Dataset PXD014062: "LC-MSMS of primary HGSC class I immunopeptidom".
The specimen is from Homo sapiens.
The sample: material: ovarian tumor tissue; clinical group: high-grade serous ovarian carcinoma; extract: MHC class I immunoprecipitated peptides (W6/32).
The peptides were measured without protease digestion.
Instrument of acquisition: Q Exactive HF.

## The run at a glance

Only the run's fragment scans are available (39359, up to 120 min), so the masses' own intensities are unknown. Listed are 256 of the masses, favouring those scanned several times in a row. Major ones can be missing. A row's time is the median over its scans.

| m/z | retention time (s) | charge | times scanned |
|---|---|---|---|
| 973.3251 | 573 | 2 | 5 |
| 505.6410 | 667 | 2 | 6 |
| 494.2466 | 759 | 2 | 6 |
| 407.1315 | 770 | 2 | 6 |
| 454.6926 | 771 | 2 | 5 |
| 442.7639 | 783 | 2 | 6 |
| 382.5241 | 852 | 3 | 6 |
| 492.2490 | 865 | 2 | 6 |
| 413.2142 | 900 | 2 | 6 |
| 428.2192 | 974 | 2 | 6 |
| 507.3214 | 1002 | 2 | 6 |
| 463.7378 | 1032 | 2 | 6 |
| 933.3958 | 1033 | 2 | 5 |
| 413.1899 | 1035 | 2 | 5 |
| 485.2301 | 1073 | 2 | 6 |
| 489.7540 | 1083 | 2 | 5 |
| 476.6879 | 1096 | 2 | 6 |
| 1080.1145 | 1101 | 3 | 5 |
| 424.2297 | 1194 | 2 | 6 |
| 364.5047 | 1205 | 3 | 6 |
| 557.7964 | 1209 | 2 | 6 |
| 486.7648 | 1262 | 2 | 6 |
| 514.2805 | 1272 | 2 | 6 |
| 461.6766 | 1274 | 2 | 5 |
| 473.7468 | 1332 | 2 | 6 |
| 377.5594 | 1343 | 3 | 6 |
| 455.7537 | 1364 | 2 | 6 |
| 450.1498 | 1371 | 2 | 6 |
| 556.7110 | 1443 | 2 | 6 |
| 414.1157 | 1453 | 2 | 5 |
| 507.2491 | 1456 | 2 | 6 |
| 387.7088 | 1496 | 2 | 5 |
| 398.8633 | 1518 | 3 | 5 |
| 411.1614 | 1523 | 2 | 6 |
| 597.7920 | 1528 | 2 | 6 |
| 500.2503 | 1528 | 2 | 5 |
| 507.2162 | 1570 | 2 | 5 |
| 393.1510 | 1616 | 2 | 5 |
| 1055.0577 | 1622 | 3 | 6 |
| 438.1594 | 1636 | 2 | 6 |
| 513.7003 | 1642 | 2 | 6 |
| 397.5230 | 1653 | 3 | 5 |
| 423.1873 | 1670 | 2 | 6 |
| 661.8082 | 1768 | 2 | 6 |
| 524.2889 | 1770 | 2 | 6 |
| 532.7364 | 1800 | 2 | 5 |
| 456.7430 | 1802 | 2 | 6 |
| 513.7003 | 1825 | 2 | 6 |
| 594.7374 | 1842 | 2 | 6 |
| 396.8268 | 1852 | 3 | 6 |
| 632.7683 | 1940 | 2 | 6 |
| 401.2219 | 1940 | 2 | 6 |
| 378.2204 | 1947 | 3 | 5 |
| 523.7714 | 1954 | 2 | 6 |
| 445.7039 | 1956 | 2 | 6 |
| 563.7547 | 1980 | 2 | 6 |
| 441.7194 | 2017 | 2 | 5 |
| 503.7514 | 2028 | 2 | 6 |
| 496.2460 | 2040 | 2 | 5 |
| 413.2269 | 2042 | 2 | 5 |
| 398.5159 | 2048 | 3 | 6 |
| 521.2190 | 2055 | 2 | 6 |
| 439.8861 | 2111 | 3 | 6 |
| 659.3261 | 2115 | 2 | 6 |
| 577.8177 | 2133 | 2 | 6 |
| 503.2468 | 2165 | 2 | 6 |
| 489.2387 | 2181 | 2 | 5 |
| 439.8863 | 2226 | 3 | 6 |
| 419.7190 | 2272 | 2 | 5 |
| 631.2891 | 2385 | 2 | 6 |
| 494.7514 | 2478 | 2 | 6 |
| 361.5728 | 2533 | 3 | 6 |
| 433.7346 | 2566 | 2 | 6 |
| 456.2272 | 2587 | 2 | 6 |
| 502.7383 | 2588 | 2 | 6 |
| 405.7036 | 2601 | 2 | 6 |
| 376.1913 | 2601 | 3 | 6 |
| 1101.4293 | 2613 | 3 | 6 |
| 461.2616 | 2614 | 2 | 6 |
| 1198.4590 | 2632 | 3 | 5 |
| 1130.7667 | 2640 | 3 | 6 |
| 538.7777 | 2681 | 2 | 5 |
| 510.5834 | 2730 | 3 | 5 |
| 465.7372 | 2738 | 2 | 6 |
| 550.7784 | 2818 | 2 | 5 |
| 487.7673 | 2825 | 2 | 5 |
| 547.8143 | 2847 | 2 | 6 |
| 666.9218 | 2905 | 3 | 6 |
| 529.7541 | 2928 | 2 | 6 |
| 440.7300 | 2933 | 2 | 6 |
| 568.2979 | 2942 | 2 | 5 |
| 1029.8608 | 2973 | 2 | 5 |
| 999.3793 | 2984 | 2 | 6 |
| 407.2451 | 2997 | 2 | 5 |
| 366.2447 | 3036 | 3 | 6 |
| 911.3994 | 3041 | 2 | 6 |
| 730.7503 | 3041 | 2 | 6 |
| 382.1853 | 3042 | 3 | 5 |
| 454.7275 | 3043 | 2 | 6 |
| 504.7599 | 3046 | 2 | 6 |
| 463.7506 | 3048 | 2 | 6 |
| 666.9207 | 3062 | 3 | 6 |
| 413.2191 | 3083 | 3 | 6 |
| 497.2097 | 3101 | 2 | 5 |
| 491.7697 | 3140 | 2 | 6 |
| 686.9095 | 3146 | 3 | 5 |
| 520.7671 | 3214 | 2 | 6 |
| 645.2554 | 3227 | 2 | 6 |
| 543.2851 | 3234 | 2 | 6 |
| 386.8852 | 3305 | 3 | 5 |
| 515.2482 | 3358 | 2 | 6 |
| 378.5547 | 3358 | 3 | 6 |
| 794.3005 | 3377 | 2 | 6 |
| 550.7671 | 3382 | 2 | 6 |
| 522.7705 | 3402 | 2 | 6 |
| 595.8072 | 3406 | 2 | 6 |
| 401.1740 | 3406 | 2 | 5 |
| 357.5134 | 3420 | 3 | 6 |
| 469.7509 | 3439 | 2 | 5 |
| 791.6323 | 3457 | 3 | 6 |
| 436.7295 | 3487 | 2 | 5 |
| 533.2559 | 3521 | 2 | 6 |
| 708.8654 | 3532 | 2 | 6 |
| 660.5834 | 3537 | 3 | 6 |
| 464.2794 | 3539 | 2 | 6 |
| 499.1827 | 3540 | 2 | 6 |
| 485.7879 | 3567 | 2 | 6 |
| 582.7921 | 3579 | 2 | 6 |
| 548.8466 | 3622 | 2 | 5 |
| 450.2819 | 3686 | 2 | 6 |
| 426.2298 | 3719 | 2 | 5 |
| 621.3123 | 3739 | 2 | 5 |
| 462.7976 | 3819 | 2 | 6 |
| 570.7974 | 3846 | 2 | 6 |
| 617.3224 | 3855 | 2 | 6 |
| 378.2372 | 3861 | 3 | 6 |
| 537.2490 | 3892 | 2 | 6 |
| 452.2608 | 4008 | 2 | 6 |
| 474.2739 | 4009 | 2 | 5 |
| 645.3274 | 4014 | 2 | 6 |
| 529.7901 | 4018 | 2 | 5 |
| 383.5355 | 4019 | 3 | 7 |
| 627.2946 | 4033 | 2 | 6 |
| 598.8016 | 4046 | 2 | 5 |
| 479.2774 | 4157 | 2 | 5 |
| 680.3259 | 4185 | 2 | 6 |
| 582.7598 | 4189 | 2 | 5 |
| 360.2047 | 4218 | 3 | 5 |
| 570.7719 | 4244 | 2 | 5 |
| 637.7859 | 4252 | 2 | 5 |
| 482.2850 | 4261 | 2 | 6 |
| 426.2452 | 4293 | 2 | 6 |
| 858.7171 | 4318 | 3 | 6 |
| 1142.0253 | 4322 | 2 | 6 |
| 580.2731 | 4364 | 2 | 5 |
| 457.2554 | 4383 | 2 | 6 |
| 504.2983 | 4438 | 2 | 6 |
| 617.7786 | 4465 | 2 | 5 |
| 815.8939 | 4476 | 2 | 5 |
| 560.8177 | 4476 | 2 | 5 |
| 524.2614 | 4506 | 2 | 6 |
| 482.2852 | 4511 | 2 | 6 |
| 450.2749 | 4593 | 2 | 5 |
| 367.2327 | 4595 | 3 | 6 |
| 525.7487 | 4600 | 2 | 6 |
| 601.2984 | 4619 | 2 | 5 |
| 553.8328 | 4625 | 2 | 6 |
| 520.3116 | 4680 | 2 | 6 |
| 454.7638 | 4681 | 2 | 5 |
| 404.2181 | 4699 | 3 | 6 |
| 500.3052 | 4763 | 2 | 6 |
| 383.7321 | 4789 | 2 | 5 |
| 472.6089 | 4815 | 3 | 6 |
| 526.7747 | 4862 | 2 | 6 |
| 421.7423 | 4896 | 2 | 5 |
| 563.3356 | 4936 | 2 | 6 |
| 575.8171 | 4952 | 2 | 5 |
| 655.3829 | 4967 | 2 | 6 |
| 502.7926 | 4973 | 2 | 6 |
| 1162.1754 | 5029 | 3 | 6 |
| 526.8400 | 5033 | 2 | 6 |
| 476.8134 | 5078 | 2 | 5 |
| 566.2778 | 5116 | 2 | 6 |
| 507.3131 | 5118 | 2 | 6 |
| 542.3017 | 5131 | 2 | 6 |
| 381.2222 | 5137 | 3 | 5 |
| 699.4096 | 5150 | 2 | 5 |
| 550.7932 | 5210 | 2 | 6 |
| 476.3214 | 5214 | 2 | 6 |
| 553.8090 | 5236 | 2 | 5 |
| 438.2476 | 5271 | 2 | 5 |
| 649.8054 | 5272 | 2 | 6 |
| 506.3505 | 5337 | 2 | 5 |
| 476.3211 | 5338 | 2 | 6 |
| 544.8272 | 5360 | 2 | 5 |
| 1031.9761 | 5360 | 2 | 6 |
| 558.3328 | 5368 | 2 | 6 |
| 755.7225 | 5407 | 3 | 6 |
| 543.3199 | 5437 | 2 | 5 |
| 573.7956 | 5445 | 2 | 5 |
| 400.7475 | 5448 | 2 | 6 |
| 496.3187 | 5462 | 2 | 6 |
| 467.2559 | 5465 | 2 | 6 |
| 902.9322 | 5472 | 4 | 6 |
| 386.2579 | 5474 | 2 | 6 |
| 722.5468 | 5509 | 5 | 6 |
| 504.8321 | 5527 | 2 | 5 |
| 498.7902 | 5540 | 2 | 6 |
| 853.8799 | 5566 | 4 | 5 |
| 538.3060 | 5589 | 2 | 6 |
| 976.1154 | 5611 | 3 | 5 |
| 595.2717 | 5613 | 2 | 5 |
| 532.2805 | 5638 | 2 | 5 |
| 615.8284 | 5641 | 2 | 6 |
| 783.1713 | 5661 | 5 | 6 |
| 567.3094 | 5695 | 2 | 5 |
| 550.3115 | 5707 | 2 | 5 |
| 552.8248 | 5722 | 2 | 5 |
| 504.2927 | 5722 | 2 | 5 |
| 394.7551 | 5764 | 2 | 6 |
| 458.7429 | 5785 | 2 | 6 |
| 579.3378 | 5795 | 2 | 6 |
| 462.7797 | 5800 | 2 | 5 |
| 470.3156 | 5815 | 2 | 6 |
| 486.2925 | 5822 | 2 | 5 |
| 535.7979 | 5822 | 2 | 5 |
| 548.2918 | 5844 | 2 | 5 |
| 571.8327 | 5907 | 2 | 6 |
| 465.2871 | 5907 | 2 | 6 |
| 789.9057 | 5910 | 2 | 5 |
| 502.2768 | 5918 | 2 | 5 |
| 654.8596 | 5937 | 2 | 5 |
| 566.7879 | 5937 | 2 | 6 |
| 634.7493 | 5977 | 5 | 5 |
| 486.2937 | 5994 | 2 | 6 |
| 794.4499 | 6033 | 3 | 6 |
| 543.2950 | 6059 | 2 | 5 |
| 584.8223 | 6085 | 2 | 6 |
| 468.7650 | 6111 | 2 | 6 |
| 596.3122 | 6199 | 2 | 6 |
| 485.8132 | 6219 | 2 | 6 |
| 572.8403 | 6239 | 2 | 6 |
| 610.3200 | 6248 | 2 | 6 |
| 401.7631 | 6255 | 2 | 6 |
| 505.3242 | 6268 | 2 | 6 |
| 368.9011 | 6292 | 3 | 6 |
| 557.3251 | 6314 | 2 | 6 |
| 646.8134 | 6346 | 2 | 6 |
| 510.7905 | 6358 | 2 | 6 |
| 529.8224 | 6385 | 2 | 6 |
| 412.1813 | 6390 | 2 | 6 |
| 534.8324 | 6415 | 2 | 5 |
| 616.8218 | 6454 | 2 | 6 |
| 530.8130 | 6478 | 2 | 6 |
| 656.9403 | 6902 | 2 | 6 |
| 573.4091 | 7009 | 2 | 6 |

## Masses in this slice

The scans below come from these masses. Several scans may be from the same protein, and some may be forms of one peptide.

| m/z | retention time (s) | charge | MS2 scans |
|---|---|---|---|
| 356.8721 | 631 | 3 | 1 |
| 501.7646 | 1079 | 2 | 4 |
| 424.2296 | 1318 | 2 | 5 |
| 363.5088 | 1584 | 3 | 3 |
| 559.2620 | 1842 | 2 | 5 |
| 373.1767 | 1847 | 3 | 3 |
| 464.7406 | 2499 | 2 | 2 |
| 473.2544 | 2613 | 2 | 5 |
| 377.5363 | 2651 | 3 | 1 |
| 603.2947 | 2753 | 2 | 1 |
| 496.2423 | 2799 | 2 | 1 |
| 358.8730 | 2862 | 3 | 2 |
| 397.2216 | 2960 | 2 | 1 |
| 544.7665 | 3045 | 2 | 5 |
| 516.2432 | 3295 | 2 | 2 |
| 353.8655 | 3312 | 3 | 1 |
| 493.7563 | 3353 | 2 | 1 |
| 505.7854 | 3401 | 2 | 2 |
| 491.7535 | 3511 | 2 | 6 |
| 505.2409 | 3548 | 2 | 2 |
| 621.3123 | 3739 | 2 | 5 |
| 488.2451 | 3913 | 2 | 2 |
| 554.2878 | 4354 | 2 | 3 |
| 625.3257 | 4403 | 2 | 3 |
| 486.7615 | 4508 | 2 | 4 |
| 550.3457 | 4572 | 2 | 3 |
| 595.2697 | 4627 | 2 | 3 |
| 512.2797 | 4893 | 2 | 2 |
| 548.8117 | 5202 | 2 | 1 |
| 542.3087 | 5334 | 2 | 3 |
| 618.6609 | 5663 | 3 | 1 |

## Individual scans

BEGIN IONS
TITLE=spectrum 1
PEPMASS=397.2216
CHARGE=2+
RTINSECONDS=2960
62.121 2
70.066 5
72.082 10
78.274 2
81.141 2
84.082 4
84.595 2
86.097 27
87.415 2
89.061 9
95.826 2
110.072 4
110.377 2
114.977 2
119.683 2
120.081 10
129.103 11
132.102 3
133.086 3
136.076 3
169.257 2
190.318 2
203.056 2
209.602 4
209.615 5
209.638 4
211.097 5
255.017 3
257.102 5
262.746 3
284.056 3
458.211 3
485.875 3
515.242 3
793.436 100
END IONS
Assignment: unidentified

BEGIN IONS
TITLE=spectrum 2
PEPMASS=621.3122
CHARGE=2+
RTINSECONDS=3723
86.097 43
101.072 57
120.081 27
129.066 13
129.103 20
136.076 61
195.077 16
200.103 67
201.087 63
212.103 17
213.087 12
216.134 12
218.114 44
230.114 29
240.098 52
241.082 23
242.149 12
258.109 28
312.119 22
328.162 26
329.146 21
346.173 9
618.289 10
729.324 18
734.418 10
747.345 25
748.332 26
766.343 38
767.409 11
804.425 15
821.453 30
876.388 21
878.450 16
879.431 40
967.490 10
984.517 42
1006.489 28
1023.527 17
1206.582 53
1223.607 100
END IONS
Assignment: QEYSKFLQQA
How sure: 99%
Also possible: -
Peak assignments:
  200.103 y2-H2O
  201.087 y2-NH3
  136.076 Imm-Y
  101.072 a1
  240.098 b2-H2O
  218.114 y2
  86.097 Imm-L/I
  984.517 y8
  879.431 b7-NH3
  766.343 b6-NH3
  821.453 y7
  230.114 a2
  258.109 b2
  120.081 Imm-F
  328.162 y3-H2O
  241.082 b2-NH3
  329.146 y3-NH3
  878.450 b7-H2O
  804.425 y7-NH3
  242.149 int(LQ)
  216.134 int(SK)
  618.289 b5-H2O
  967.490 y8-NH3
  734.418 y6
  346.173 y3

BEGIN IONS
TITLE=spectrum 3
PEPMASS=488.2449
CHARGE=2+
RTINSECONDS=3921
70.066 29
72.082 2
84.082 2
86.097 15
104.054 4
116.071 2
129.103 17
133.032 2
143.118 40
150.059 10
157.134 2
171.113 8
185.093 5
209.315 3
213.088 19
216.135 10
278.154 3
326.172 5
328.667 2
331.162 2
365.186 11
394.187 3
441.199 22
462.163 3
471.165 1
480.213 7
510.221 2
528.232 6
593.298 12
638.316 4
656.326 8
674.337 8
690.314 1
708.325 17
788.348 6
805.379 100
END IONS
Assignment: GLPDIDSKM
How sure: 99%
Also possible: -
Peak assignments:
  805.379 y7
  143.118 a2
  70.066 Imm-P
  441.199 int(PDID)
  213.088 int(PD)
  708.325 y6
  86.097 Imm-L/I
  593.298 y5
  365.186 y3
  150.059 y1
  216.135 int(SK)
  171.113 b2
  656.326 int(PDIDSK)
  480.213 y4
  788.348 y7-NH3
  528.232 int(PDIDS)
  185.093 int(PD-CO)
  326.172 int(LPD)
  104.054 Imm-M
  278.154 y2
  394.187 y7-H2O²⁺
  331.162 int(DSK)
  84.082 Imm-K-NH3
  690.314 y6-H2O

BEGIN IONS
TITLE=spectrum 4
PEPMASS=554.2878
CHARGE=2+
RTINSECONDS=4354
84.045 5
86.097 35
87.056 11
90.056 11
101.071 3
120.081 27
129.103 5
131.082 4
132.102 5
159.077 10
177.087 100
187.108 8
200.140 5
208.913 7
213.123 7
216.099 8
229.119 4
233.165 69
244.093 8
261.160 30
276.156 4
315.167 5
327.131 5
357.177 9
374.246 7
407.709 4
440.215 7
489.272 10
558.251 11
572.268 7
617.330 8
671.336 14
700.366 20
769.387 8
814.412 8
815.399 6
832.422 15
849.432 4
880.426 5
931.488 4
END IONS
Assignment: FILDQTNVSA
How sure: 99%
Also possible: -
Peak assignments:
  177.087 y2
  233.165 a2
  86.097 Imm-L/I
  261.160 b2
  120.081 Imm-F
  700.366 b6-H2O
  832.422 b7
  90.056 y1
  87.056 Imm-N
  159.077 y2-H2O
  489.272 b4
  357.177 int(LDQ)
  814.412 b7-H2O
  216.099 int(TN)
  617.330 b5
  244.093 int(DQ)
  187.108 int(VS)
  374.246 b3
  815.399 b7-NH3
  84.045 Imm-Q-NH3
  315.167 int(TNV)
  931.488 b8
  229.119 int(LD)
  276.156 y3
  101.071 Imm-Q

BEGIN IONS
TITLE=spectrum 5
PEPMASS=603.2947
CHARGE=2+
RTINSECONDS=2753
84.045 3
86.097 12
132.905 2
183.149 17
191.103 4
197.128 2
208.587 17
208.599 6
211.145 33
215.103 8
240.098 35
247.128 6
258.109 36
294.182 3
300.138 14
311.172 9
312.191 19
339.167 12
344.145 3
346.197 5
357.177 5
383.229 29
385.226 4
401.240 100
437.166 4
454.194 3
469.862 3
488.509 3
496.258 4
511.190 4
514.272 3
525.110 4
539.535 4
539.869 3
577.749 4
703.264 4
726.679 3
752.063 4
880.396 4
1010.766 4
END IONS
Assignment: none found

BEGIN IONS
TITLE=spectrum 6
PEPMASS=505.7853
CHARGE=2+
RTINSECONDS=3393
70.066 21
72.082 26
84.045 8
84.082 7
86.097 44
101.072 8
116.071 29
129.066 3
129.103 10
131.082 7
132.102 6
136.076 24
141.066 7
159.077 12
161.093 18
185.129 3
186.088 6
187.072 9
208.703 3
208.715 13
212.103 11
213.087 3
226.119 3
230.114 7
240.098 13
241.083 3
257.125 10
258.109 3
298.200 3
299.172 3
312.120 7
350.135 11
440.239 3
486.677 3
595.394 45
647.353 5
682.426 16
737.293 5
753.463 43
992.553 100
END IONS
Assignment: QEASPRPLL
How sure: 99%
Also possible: -
Peak assignments:
  595.394 y5
  86.097 Imm-L/I
  753.463 y7
  70.066 Imm-P
  682.426 y6
  240.098 b2-H2O
  84.045 Imm-E-H2O
  101.072 a1
  312.120 b3-NH3
  230.114 a2
  132.102 y1
  258.109 b2
  241.083 b2-NH3
  440.239 b8²⁺
  298.200 y5²⁺

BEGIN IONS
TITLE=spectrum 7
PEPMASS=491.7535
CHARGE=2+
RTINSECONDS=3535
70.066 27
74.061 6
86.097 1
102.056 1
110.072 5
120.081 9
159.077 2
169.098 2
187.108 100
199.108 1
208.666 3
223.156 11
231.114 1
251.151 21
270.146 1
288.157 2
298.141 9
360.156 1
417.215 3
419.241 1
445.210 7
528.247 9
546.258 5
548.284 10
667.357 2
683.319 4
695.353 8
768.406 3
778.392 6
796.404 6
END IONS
Assignment: HLPAEFTPA
How sure: 99%
Also possible: -
Peak assignments:
  187.108 y2
  70.066 Imm-P
  251.151 b2
  223.156 a2
  548.284 b5
  298.141 int(PAE)
  120.081 Imm-F
  695.353 b6
  445.210 int(PAEF)
  74.061 Imm-T
  796.404 b7
  778.392 b7-H2O
  546.258 y5-H2O
  110.072 Imm-H
  768.406 a7
  417.215 y4-H2O
  169.098 y2-H2O
  288.157 y3
  667.357 a6
  270.146 y3-H2O
  419.241 b4
  86.097 Imm-L/I
  102.056 Imm-E
  199.108 int(TP)

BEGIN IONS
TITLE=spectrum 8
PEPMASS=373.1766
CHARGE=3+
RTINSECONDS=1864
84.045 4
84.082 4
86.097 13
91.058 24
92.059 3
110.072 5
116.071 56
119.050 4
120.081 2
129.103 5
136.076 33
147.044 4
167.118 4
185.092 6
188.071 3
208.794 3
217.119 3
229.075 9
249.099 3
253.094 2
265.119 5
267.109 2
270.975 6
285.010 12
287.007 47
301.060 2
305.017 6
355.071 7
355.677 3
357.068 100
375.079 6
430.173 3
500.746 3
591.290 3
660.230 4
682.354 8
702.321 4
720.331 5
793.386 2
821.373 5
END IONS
Assignment: YEHDDKLTP
How sure: 98%
Also possible: -
Peak assignments:
  116.071 y1
  136.076 Imm-Y
  86.097 Imm-L/I
  265.119 a2
  110.072 Imm-H
  660.230 b5
  84.082 Imm-K-NH3
  84.045 Imm-E-H2O
  217.119 y2
  430.173 b3

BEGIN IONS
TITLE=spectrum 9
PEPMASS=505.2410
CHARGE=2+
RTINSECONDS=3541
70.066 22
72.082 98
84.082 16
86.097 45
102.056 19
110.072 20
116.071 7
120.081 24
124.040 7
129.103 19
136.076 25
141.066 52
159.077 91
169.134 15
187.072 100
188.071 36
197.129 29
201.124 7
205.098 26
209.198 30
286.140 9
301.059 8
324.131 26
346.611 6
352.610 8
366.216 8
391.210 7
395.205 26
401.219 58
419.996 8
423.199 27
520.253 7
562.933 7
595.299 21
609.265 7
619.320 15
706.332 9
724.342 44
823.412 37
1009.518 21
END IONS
Assignment: GEVEGHPVW
How sure: 99%
Also possible: -
Peak assignments:
  187.072 b2
  72.082 Imm-V
  159.077 a2
  401.219 y3
  724.342 y6
  823.412 y7
  197.129 int(PV)
  423.199 int(VEGH)
  205.098 y1
  324.131 int(EGH)
  70.066 Imm-P
  595.299 y5
  110.072 Imm-H
  102.056 Imm-E
  169.134 int(PV-CO)
  706.332 y6-H2O
  286.140 b3
  609.265 b6
  391.210 int(GHPV)

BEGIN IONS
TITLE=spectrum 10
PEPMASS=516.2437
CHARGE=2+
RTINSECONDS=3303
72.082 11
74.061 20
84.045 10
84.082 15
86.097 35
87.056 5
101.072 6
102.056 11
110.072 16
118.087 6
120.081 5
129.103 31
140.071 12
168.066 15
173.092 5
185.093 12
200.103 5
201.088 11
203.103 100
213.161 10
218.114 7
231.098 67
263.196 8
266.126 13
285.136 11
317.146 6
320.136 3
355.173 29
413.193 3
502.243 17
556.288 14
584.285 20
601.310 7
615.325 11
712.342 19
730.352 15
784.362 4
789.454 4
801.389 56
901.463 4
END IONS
Assignment: TEADIFHQA
How sure: 99%
Also possible: -
Peak assignments:
  203.103 a2
  231.098 b2
  801.389 y7
  86.097 Imm-L/I
  355.173 y3
  74.061 a1
  712.342 y6-H2O
  502.243 y4
  110.072 Imm-H
  730.352 y6
  266.126 int(HQ)
  615.325 y5
  285.136 int(FH)
  201.088 y2-NH3
  102.056 Imm-E
  84.045 Imm-E-H2O
  218.114 y2
  101.072 Imm-Q
  200.103 y2-H2O
  120.081 Imm-F
  784.362 y7-NH3
  413.193 int(FHQ)

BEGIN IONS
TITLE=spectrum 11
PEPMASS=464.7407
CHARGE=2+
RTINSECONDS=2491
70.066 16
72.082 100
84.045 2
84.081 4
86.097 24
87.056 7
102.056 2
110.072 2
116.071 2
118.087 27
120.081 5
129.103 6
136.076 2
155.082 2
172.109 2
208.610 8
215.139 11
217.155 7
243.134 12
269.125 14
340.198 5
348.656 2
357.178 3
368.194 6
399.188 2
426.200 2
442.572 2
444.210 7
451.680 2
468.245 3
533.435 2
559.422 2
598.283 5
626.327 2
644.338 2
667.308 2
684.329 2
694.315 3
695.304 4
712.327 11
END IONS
Assignment: IENSPGNVV
How sure: 99%
Also possible: -
Peak assignments:
  72.082 Imm-V
  118.087 y1
  86.097 Imm-L/I
  70.066 Imm-P
  269.125 int(PGN)
  243.134 b2
  215.139 a2
  712.327 b7
  217.155 y2
  444.210 b4
  87.056 Imm-N
  368.194 int(PGNV)
  598.283 b6
  695.304 b7-NH3
  468.245 y5-NH3
  694.315 b7-H2O
  357.178 b3
  684.329 a7
  102.056 Imm-E
  84.045 Imm-E-H2O
  426.200 b4-H2O
  155.082 int(PG)

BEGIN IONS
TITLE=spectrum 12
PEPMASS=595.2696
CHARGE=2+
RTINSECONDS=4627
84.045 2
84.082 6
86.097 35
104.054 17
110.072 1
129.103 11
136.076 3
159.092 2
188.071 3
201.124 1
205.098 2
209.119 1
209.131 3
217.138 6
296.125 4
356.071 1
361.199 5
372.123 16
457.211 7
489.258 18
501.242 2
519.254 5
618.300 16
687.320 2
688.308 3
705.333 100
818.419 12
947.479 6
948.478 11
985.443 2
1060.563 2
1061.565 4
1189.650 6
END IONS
Assignment: [-17.0265]-QEMISEQRW
How sure: 99%
Also possible: -
Peak assignments:
  705.333 y5
  86.097 Imm-L/I
  489.258 y3
  104.054 Imm-M
  372.123 b3
  618.300 y4
  818.419 y6
  361.199 y2
  688.308 y5-NH3
  205.098 y1
  501.242 int(SEQR)
  159.092 Imm-W
  84.045 a1
  985.443 b8
  687.320 y5-H2O
  201.124 int(IS)

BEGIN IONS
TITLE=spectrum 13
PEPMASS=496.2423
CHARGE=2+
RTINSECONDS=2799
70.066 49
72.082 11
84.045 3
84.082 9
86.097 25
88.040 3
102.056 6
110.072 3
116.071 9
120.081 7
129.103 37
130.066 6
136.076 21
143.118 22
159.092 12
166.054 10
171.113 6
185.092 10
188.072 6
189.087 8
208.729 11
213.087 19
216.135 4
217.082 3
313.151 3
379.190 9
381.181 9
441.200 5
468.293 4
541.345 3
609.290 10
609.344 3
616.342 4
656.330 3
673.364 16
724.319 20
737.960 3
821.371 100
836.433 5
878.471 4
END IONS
Against scan 3, this peptide measures about 15.99 Da heavier. Shared peaks include scan 3's b2. Shifted by that mass: that scan's y1 to 166.054, y3 to 381.181, y5 to 609.290, y6 to 724.319, y7 to 821.371.
Assignment: GLPDIDSKM[+15.9949]
How sure: 99%
Also possible: -
Peak assignments:
  821.371 y7
  70.066 Imm-P
  86.097 Imm-L/I
  143.118 a2
  724.319 y6
  213.087 int(PD)
  609.290 y5
  185.092 int(PD-CO)
  166.054 y1
  381.181 y3
  84.082 Imm-K-NH3
  171.113 b2
  102.056 y1-CH4SO
  441.200 int(PDID)
  216.135 int(SK)
  88.040 Imm-D
  656.330 int(PDIDSK)

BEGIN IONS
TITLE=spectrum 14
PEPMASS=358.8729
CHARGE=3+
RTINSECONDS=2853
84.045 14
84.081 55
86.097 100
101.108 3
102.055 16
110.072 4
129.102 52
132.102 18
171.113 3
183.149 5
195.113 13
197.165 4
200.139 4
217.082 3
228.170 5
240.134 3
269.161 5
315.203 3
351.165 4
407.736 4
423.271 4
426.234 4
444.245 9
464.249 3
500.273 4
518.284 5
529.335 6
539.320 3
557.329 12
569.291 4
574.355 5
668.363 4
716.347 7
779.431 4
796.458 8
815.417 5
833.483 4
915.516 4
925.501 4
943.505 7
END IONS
Assignment: KVSELKEEL
How sure: 99%
Also possible: -
Peak assignments:
  86.097 Imm-L/I
  84.081 Imm-K-NH3
  132.102 y1
  102.055 Imm-E
  84.045 Imm-E-H2O
  557.329 b5
  444.245 b4
  796.458 b7-H2O
  943.505 b8
  529.335 a5
  228.170 b2
  518.284 y4
  915.516 a8
  426.234 b4-H2O
  925.501 b8-H2O
  407.736 b7²⁺
  500.273 y4-H2O
  315.203 b3
  101.108 a1
  217.082 int(SE)
  539.320 b5-H2O

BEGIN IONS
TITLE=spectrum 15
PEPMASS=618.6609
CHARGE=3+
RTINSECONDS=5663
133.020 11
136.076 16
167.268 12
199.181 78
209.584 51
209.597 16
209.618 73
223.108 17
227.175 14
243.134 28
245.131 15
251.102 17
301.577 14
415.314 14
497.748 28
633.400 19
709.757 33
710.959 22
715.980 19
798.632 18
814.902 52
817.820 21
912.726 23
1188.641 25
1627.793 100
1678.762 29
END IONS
Assignment: unassigned

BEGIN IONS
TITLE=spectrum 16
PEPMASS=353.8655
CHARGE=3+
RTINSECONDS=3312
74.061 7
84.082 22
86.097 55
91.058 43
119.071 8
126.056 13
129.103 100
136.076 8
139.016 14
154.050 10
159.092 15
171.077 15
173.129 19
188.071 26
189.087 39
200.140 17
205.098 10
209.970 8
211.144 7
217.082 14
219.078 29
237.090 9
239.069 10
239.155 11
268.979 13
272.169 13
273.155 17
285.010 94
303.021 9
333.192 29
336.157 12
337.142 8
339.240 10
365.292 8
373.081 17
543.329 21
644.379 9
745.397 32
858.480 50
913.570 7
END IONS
Assignment: SEAKTPIKW
How sure: 99%
Also possible: -
Peak assignments:
  86.097 Imm-L/I
  189.087 a2
  333.192 y2
  84.082 Imm-K-NH3
  543.329 y4
  159.092 Imm-W
  217.082 b2
  272.169 y4²⁺
  205.098 y1
  339.240 int(PIK)
  644.379 y5
  74.061 Imm-T

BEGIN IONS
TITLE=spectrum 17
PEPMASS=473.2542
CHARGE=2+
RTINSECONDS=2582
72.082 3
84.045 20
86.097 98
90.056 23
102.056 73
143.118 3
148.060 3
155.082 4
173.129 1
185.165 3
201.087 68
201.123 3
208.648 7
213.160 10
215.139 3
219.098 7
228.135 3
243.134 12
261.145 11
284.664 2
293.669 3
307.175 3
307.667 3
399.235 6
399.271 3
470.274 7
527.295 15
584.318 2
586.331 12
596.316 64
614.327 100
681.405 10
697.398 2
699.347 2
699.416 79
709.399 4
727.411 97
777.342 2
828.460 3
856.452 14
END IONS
Assignment: REIAGSLEA
How sure: 99%
Also possible: -
Peak assignments:
  614.327 b6
  86.097 Imm-L/I
  727.411 b7
  699.416 a7
  102.056 Imm-E
  201.087 y2-H2O
  596.316 b6-H2O
  90.056 y1
  84.045 Imm-E-H2O
  527.295 b5
  856.452 b8
  243.134 int(EI)
  586.331 a6
  219.098 y2
  470.274 b4
  399.235 b3
  709.399 b7-H2O
  215.139 int(EI-CO)
  307.667 b6²⁺
  201.123 int(SL)
  828.460 a8
  173.129 int(SL-CO)

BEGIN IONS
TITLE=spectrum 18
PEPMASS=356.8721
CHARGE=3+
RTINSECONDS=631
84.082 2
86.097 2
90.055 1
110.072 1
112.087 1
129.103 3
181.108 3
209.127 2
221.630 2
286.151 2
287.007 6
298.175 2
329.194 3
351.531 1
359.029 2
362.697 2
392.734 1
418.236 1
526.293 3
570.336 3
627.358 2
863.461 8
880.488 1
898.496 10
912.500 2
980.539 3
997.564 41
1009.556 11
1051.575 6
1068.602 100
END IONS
Assignment: RERGPQRVA
How sure: 90%
Also possible: -
Peak assignments:
  1068.602 prec
  863.461 b7-NH3
  570.336 y5
  221.630 b3²⁺
  286.151 b2
  912.500 y8
  362.697 b6²⁺
  627.358 y6
  880.488 b7
  90.055 y1
  112.087 Imm-R-NH3

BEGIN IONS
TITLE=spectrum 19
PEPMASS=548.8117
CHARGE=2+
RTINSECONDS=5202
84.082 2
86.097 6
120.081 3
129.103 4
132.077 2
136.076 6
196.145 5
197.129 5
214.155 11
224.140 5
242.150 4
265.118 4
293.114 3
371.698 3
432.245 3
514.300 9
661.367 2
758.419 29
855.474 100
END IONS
Assignment: QLPPFPREL
How sure: 99%
Also possible: -
Peak assignments:
  855.474 y7
  758.419 y6
  214.155 a2
  514.300 y4
  86.097 Imm-L/I
  224.140 b2-H2O
  242.150 b2
  120.081 Imm-F
  661.367 y5

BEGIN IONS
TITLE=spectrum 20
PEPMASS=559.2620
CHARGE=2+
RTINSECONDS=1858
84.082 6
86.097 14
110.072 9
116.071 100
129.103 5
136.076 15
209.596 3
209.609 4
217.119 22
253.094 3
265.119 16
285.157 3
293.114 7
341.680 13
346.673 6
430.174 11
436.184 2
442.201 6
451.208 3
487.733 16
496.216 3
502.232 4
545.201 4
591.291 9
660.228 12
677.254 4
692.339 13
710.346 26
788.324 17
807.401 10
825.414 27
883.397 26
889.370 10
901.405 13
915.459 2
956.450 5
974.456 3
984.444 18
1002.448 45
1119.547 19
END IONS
The same neutral mass as scan 8, at another charge and at about the same time. Recurring here: that scan's b3, b5, y1 and y2.
Assignment: YEHDDKLTP
How sure: 99%
Also possible: -
Peak assignments:
  116.071 y1
  1002.448 b8
  825.414 y7
  883.397 b7-H2O
  217.119 y2
  984.444 b8-H2O
  788.324 b6
  265.119 a2
  136.076 Imm-Y
  86.097 Imm-L/I
  901.405 b7
  660.228 b5
  430.174 b3
  807.401 y7-H2O
  110.072 Imm-H
  293.114 b2
  84.082 Imm-K-NH3
  442.201 b7-H2O²⁺
  545.201 b4
  496.216 int(HDDK)
  451.208 b7²⁺
  974.456 a8
  253.094 int(HD)

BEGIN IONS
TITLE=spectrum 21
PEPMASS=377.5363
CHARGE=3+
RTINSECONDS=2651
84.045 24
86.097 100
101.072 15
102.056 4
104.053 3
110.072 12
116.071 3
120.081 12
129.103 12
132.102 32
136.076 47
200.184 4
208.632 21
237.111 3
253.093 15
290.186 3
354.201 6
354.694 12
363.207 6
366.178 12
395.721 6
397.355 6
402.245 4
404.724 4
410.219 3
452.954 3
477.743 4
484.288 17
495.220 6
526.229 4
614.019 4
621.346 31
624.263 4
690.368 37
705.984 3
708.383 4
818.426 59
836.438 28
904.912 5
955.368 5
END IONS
Assignment: RVIDHSQYL
How sure: 90%
Also possible: -
Peak assignments:
  86.097 Imm-L/I
  818.426 b7-H2O
  136.076 Imm-Y
  690.368 b6-H2O
  132.102 y1
  621.346 b5
  836.438 b7
  84.045 Imm-Q-NH3
  484.288 b4
  253.093 int(DH)
  101.072 Imm-Q
  354.694 b6²⁺
  366.178 int(IDH)
  110.072 Imm-H
  708.383 b6

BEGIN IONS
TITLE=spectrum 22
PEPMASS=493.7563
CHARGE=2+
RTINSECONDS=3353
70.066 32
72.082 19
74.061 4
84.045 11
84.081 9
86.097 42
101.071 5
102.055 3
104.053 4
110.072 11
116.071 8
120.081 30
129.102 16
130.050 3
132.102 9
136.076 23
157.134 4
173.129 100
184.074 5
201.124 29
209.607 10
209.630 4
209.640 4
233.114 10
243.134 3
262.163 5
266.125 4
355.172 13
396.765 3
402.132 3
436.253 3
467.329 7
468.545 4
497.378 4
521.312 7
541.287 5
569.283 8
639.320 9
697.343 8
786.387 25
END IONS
Assignment: TVFGNLHQA
How sure: 90%
Also possible: -
Peak assignments:
  173.129 a2
  86.097 Imm-L/I
  120.081 Imm-F
  201.124 b2
  786.387 y7
  72.082 Imm-V
  355.172 y3
  110.072 Imm-H
  84.045 Imm-Q-NH3
  639.320 y6
  101.071 Imm-Q
  266.125 int(HQ)
  74.061 a1

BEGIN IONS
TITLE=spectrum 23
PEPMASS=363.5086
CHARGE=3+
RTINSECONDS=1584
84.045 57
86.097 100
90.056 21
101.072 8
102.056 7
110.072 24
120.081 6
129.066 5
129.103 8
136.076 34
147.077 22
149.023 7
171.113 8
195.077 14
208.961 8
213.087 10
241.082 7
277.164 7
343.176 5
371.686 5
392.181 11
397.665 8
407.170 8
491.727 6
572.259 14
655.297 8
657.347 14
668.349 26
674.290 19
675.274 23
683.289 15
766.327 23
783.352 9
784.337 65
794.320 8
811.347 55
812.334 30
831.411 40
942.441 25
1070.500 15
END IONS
Assignment: QEYDRHLGA
How sure: 99%
Also possible: -
Peak assignments:
  86.097 Imm-L/I
  84.045 Imm-E-H2O
  811.347 b6-H2O
  831.411 y7
  136.076 Imm-Y
  812.334 b6-NH3
  668.349 y6
  942.441 b7
  110.072 Imm-H
  675.274 b5-NH3
  147.077 y2
  90.056 y1
  674.290 b5-H2O
  572.259 int(YDRH)
  171.113 int(LG)
  101.072 a1
  241.082 b2-NH3
  102.056 Imm-E
  277.164 y5²⁺
  491.727 b8-NH3²⁺
  129.066 y2-H2O

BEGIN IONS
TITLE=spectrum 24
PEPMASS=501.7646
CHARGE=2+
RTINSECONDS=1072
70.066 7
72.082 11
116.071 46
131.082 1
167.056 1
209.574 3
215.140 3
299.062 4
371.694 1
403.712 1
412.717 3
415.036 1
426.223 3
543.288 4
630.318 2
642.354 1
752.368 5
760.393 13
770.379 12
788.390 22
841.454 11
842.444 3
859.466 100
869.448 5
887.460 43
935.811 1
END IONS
Assignment: REKESSAVP
How sure: 99%
Also possible: -
Peak assignments:
  859.466 a8
  116.071 y1
  887.460 b8
  788.390 b7
  760.393 a7
  770.379 b7-H2O
  72.082 Imm-V
  70.066 Imm-P
  869.448 b8-H2O
  543.288 b4
  215.140 y2
  630.318 b5

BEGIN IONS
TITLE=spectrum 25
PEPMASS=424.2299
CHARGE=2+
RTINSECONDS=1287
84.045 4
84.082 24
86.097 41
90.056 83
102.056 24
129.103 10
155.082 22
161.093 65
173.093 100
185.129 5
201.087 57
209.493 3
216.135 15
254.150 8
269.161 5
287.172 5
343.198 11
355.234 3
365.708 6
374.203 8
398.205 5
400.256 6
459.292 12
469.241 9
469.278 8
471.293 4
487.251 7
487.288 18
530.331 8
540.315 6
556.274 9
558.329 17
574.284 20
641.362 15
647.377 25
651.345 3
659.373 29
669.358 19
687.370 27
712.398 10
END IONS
Assignment: AESKASLAA
How sure: 99%
Also possible: -
Peak assignments:
  173.093 a2
  90.056 y1
  161.093 y2
  201.087 b2
  86.097 Imm-L/I
  659.373 a7
  687.370 b7
  647.377 y7
  84.082 Imm-K-NH3
  102.056 Imm-E
  574.284 b6
  669.358 b7-H2O
  216.135 int(SK)
  343.198 y4-H2O
  469.241 b5-H2O
  556.274 b6-H2O
  374.203 int(SKAS)
  487.251 b5
  400.256 int(KASL)
  185.129 int(LA)
  398.205 b4-H2O
  287.172 int(SKA)
  269.161 int(SKA-H2O)
  84.045 Imm-E-H2O

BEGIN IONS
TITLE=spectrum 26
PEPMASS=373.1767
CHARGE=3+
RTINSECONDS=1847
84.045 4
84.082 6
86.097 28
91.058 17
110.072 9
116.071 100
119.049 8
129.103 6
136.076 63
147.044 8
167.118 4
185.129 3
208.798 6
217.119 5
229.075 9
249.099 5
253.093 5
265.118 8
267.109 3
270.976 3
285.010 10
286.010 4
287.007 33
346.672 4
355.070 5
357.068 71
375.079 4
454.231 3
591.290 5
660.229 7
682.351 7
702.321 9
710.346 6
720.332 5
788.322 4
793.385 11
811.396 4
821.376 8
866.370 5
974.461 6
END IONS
Same precursor as scan 8 and at about the same time. Shared peaks include scan 8's b5, y1 and y2.
Assignment: YEHDDKLTP
How sure: 99%
Also possible: -
Peak assignments:
  116.071 y1
  136.076 Imm-Y
  86.097 Imm-L/I
  110.072 Imm-H
  265.118 a2
  660.229 b5
  84.082 Imm-K-NH3
  217.119 y2
  249.099 int(EH-H2O)
  253.093 int(HD)
  788.322 b6
  84.045 Imm-E-H2O
  267.109 int(EH)

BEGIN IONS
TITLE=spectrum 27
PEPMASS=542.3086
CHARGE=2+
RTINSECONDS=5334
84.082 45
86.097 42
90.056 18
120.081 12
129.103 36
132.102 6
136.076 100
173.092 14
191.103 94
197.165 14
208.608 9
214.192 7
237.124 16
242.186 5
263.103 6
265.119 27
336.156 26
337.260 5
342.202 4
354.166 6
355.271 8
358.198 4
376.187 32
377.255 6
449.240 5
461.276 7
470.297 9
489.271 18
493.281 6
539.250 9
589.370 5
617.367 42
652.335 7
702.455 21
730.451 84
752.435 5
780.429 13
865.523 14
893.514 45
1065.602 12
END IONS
Assignment: KIIDFIYTA
How sure: 99%
Also possible: -
Peak assignments:
  136.076 Imm-Y
  191.103 y2
  730.451 b6
  893.514 b7
  84.082 Imm-K-NH3
  617.367 b5
  86.097 Imm-L/I
  376.187 int(IDF)
  265.119 int(YT)
  336.156 y3-H2O
  702.455 a6
  489.271 b8-NH3²⁺
  90.056 y1
  237.124 int(YT-CO)
  865.523 a7
  173.092 y2-H2O
  120.081 Imm-F
  539.250 int(DFIY)
  470.297 b4
  355.271 b3
  214.192 a2
  354.166 y3
  263.103 int(DF)
  449.240 y4-H2O
  589.370 a5
  242.186 b2
  337.260 b3-H2O
  342.202 int(IID)

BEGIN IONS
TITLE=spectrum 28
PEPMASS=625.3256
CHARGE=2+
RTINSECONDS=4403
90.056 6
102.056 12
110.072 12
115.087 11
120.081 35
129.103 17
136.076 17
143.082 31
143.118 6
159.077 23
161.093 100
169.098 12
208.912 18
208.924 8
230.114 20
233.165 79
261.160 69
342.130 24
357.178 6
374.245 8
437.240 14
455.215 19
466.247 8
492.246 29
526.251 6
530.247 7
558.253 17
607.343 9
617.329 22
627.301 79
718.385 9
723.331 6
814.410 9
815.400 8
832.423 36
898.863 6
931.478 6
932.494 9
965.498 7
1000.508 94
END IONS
Against scan 4, this peptide measures about 142.08 Da heavier. Shared peaks include scan 4's b2, b3, b5, b7, b8 and y1.
Assignment: FILDQTNVSAAA
How sure: 99%
Also possible: -
Peak assignments:
  161.093 y2
  1000.508 b9-H2O
  233.165 a2
  261.160 b2
  832.423 b7
  120.081 Imm-F
  143.082 y2-H2O
  159.077 int(SA)
  617.329 b5
  230.114 int(QT)
  814.410 b7-H2O
  718.385 b6
  374.245 b3
  815.400 b7-NH3
  90.056 y1
  357.178 int(LDQ)
  931.478 b8

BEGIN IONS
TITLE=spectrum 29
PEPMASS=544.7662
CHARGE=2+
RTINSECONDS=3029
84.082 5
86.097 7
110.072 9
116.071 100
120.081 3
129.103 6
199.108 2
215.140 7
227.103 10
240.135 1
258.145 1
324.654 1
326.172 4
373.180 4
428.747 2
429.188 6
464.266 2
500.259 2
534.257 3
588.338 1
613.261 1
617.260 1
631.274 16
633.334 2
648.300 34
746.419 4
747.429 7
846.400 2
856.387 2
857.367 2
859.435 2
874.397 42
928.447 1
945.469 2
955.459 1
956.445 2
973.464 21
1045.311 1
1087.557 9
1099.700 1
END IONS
Assignment: KEFENPEVP
How sure: 99%
Also possible: -
Peak assignments:
  116.071 y1
  874.397 b7
  648.300 b5
  973.464 b8
  631.274 b5-NH3
  227.103 int(PE)
  215.140 y2
  429.188 b7-NH3²⁺
  84.082 Imm-K-NH3
  326.172 y3-H2O
  373.180 b6²⁺
  534.257 b4
  120.081 Imm-F
  846.400 a7
  956.445 b8-NH3
  857.367 b7-NH3
  199.108 int(PE-CO)
  945.469 a8
  856.387 b7-H2O
  240.135 b2-H2O
  955.459 b8-H2O
  258.145 b2
  324.654 b5²⁺

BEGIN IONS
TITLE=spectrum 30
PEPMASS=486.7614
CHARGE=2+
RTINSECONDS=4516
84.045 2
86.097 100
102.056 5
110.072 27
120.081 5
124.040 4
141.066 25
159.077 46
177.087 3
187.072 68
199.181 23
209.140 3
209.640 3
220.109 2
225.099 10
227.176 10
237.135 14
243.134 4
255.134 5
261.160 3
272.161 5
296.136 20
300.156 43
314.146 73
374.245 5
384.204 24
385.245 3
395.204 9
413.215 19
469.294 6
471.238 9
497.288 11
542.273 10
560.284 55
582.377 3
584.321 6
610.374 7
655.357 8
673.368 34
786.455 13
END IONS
Assignment: GELLFVHSA
How sure: 99%
Also possible: -
Peak assignments:
  86.097 Imm-L/I
  314.146 y3
  187.072 b2
  560.284 y5
  159.077 a2
  300.156 b3
  673.368 y6
  110.072 Imm-H
  384.204 int(FVH)
  199.181 int(LL-CO)
  296.136 y3-H2O
  413.215 y4
  237.135 int(VH)
  786.455 y7
  497.288 int(LFVH)
  542.273 y5-H2O
  227.176 int(LL)
  225.099 int(HS)
  395.204 y4-H2O
  471.238 int(FVHS)
  655.357 y6-H2O
  374.245 int(LLF)
  120.081 Imm-F
  272.161 a3
  102.056 Imm-E
  243.134 int(EL)
  261.160 int(LF)
  177.087 y2
  209.140 int(VH-CO)
  84.045 Imm-E-H2O

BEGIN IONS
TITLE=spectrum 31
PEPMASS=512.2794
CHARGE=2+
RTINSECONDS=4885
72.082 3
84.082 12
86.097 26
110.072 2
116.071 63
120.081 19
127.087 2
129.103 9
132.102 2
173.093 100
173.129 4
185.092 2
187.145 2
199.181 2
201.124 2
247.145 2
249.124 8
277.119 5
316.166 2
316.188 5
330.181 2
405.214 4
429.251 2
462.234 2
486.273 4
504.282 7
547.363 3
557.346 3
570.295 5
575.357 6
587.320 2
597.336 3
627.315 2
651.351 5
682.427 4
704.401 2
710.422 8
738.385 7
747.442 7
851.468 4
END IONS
Assignment: FEKVFSIGP
How sure: 99%
Also possible: -
Peak assignments:
  173.093 y2
  116.071 y1
  86.097 Imm-L/I
  120.081 Imm-F
  84.082 Imm-K-NH3
  249.124 a2
  504.282 b4
  747.442 y7
  738.385 b6
  277.119 b2
  651.351 b5
  173.129 int(SI-CO)
  405.214 b3
  851.468 b7
  486.273 b4-H2O
  72.082 Imm-V
  201.124 int(SI)
  247.145 int(VF)

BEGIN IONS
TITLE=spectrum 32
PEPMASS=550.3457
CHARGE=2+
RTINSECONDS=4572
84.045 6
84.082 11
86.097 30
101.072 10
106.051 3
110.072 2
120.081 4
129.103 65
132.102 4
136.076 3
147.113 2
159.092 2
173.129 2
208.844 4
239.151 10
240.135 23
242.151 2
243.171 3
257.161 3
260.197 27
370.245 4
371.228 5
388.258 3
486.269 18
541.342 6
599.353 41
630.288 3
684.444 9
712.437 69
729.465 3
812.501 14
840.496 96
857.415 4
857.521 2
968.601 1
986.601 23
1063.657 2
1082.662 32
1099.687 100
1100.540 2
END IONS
Assignment: TRIDLIQKL
How sure: 99%
Also possible: -
Peak assignments:
  1099.687 prec
  840.496 b7
  712.437 b6
  599.353 b5
  86.097 Imm-L/I
  260.197 y2
  486.269 b4
  812.501 a7
  84.082 Imm-K-NH3
  101.072 Imm-Q
  684.444 a6
  541.342 prec-H2O²⁺
  84.045 Imm-Q-NH3
  371.228 y3-NH3
  370.245 y3-H2O
  132.102 y1
  257.161 int(QK)
  388.258 y3
  243.171 y2-NH3
  242.151 int(IQ)

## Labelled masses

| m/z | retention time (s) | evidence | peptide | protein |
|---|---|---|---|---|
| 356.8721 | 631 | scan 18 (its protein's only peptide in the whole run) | RERGPQRVA | TNFSF10 (rests on one peptide) |
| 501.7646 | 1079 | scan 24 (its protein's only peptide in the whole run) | REKESSAVP | GRIPAP1 (rests on one peptide) |
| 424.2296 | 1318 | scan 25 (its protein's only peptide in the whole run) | AESKASLAA | MORC3 (rests on one peptide) |
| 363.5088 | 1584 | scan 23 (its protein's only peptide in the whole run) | QEYDRHLGA | CDC40 (rests on one peptide) |
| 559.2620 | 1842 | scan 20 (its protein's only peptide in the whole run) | YEHDDKLTP | RDX (rests on one peptide) |
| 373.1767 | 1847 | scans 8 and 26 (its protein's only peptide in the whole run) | YEHDDKLTP | RDX (rests on one peptide) |
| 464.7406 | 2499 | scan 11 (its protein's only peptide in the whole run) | IENSPGNVV | GPNMB (rests on one peptide) |
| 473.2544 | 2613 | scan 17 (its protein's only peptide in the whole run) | REIAGSLEA | COG2 (rests on one peptide) |
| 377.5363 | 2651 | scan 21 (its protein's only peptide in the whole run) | RVIDHSQYL | BTBD9 (rests on one peptide) |
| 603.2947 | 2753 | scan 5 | unlabelled | - |
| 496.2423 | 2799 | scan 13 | GLPDIDSKM[+15.9949] | UNC93B1 |
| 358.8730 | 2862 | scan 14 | KVSELKEEL | HNRNPU |
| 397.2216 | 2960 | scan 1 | unlabelled | - |
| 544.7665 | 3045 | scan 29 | KEFENPEVP | RAD21 |
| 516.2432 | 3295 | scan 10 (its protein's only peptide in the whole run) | TEADIFHQA | DOCK11 (rests on one peptide) |
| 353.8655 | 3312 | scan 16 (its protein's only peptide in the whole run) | SEAKTPIKW | ERBB3 (rests on one peptide) |
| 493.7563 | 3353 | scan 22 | TVFGNLHQA | NUP93 |
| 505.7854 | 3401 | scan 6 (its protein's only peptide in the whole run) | QEASPRPLL | KIAA1217 (rests on one peptide) |
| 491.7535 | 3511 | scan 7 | HLPAEFTPA | HBA1 (or a close relative) |
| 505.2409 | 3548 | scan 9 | GEVEGHPVW | NUP93 |
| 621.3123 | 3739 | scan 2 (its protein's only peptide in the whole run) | QEYSKFLQQA | ZNF148 (rests on one peptide) |
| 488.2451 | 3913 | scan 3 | GLPDIDSKM | UNC93B1 |
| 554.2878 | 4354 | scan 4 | FILDQTNVSA | HNRNPU |
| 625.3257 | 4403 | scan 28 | FILDQTNVSAAA | HNRNPU |
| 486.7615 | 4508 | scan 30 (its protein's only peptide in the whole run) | GELLFVHSA | CAPN2 (rests on one peptide) |
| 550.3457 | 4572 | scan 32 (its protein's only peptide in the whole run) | TRIDLIQKL | SOCS6 (rests on one peptide) |
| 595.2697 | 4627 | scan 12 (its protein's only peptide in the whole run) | [-17.0265]-QEMISEQRW | LRSAM1 (rests on one peptide) |
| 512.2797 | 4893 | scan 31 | FEKVFSIGP | DARS1 |
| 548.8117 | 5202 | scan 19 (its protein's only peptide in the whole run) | QLPPFPREL | RANBP3 (rests on one peptide) |
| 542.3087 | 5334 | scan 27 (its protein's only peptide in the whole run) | KIIDFIYTA | KLHL9 (or a close relative) (rests on one peptide) |
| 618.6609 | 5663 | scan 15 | unlabelled | - |

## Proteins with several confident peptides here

- Scans 4, 14 and 28: 3 peptides of Heterogeneous nuclear ribonucleoprotein U (HNRNPU, Q00839). These scans cover residues 12-20 and 577-588 of its 825 residues.
- Scans 9 and 22: 2 peptides of Nuclear pore complex protein Nup93 (NUP93, Q8N1F7). These scans cover residues 273-281 and 311-319 of its 819 residues.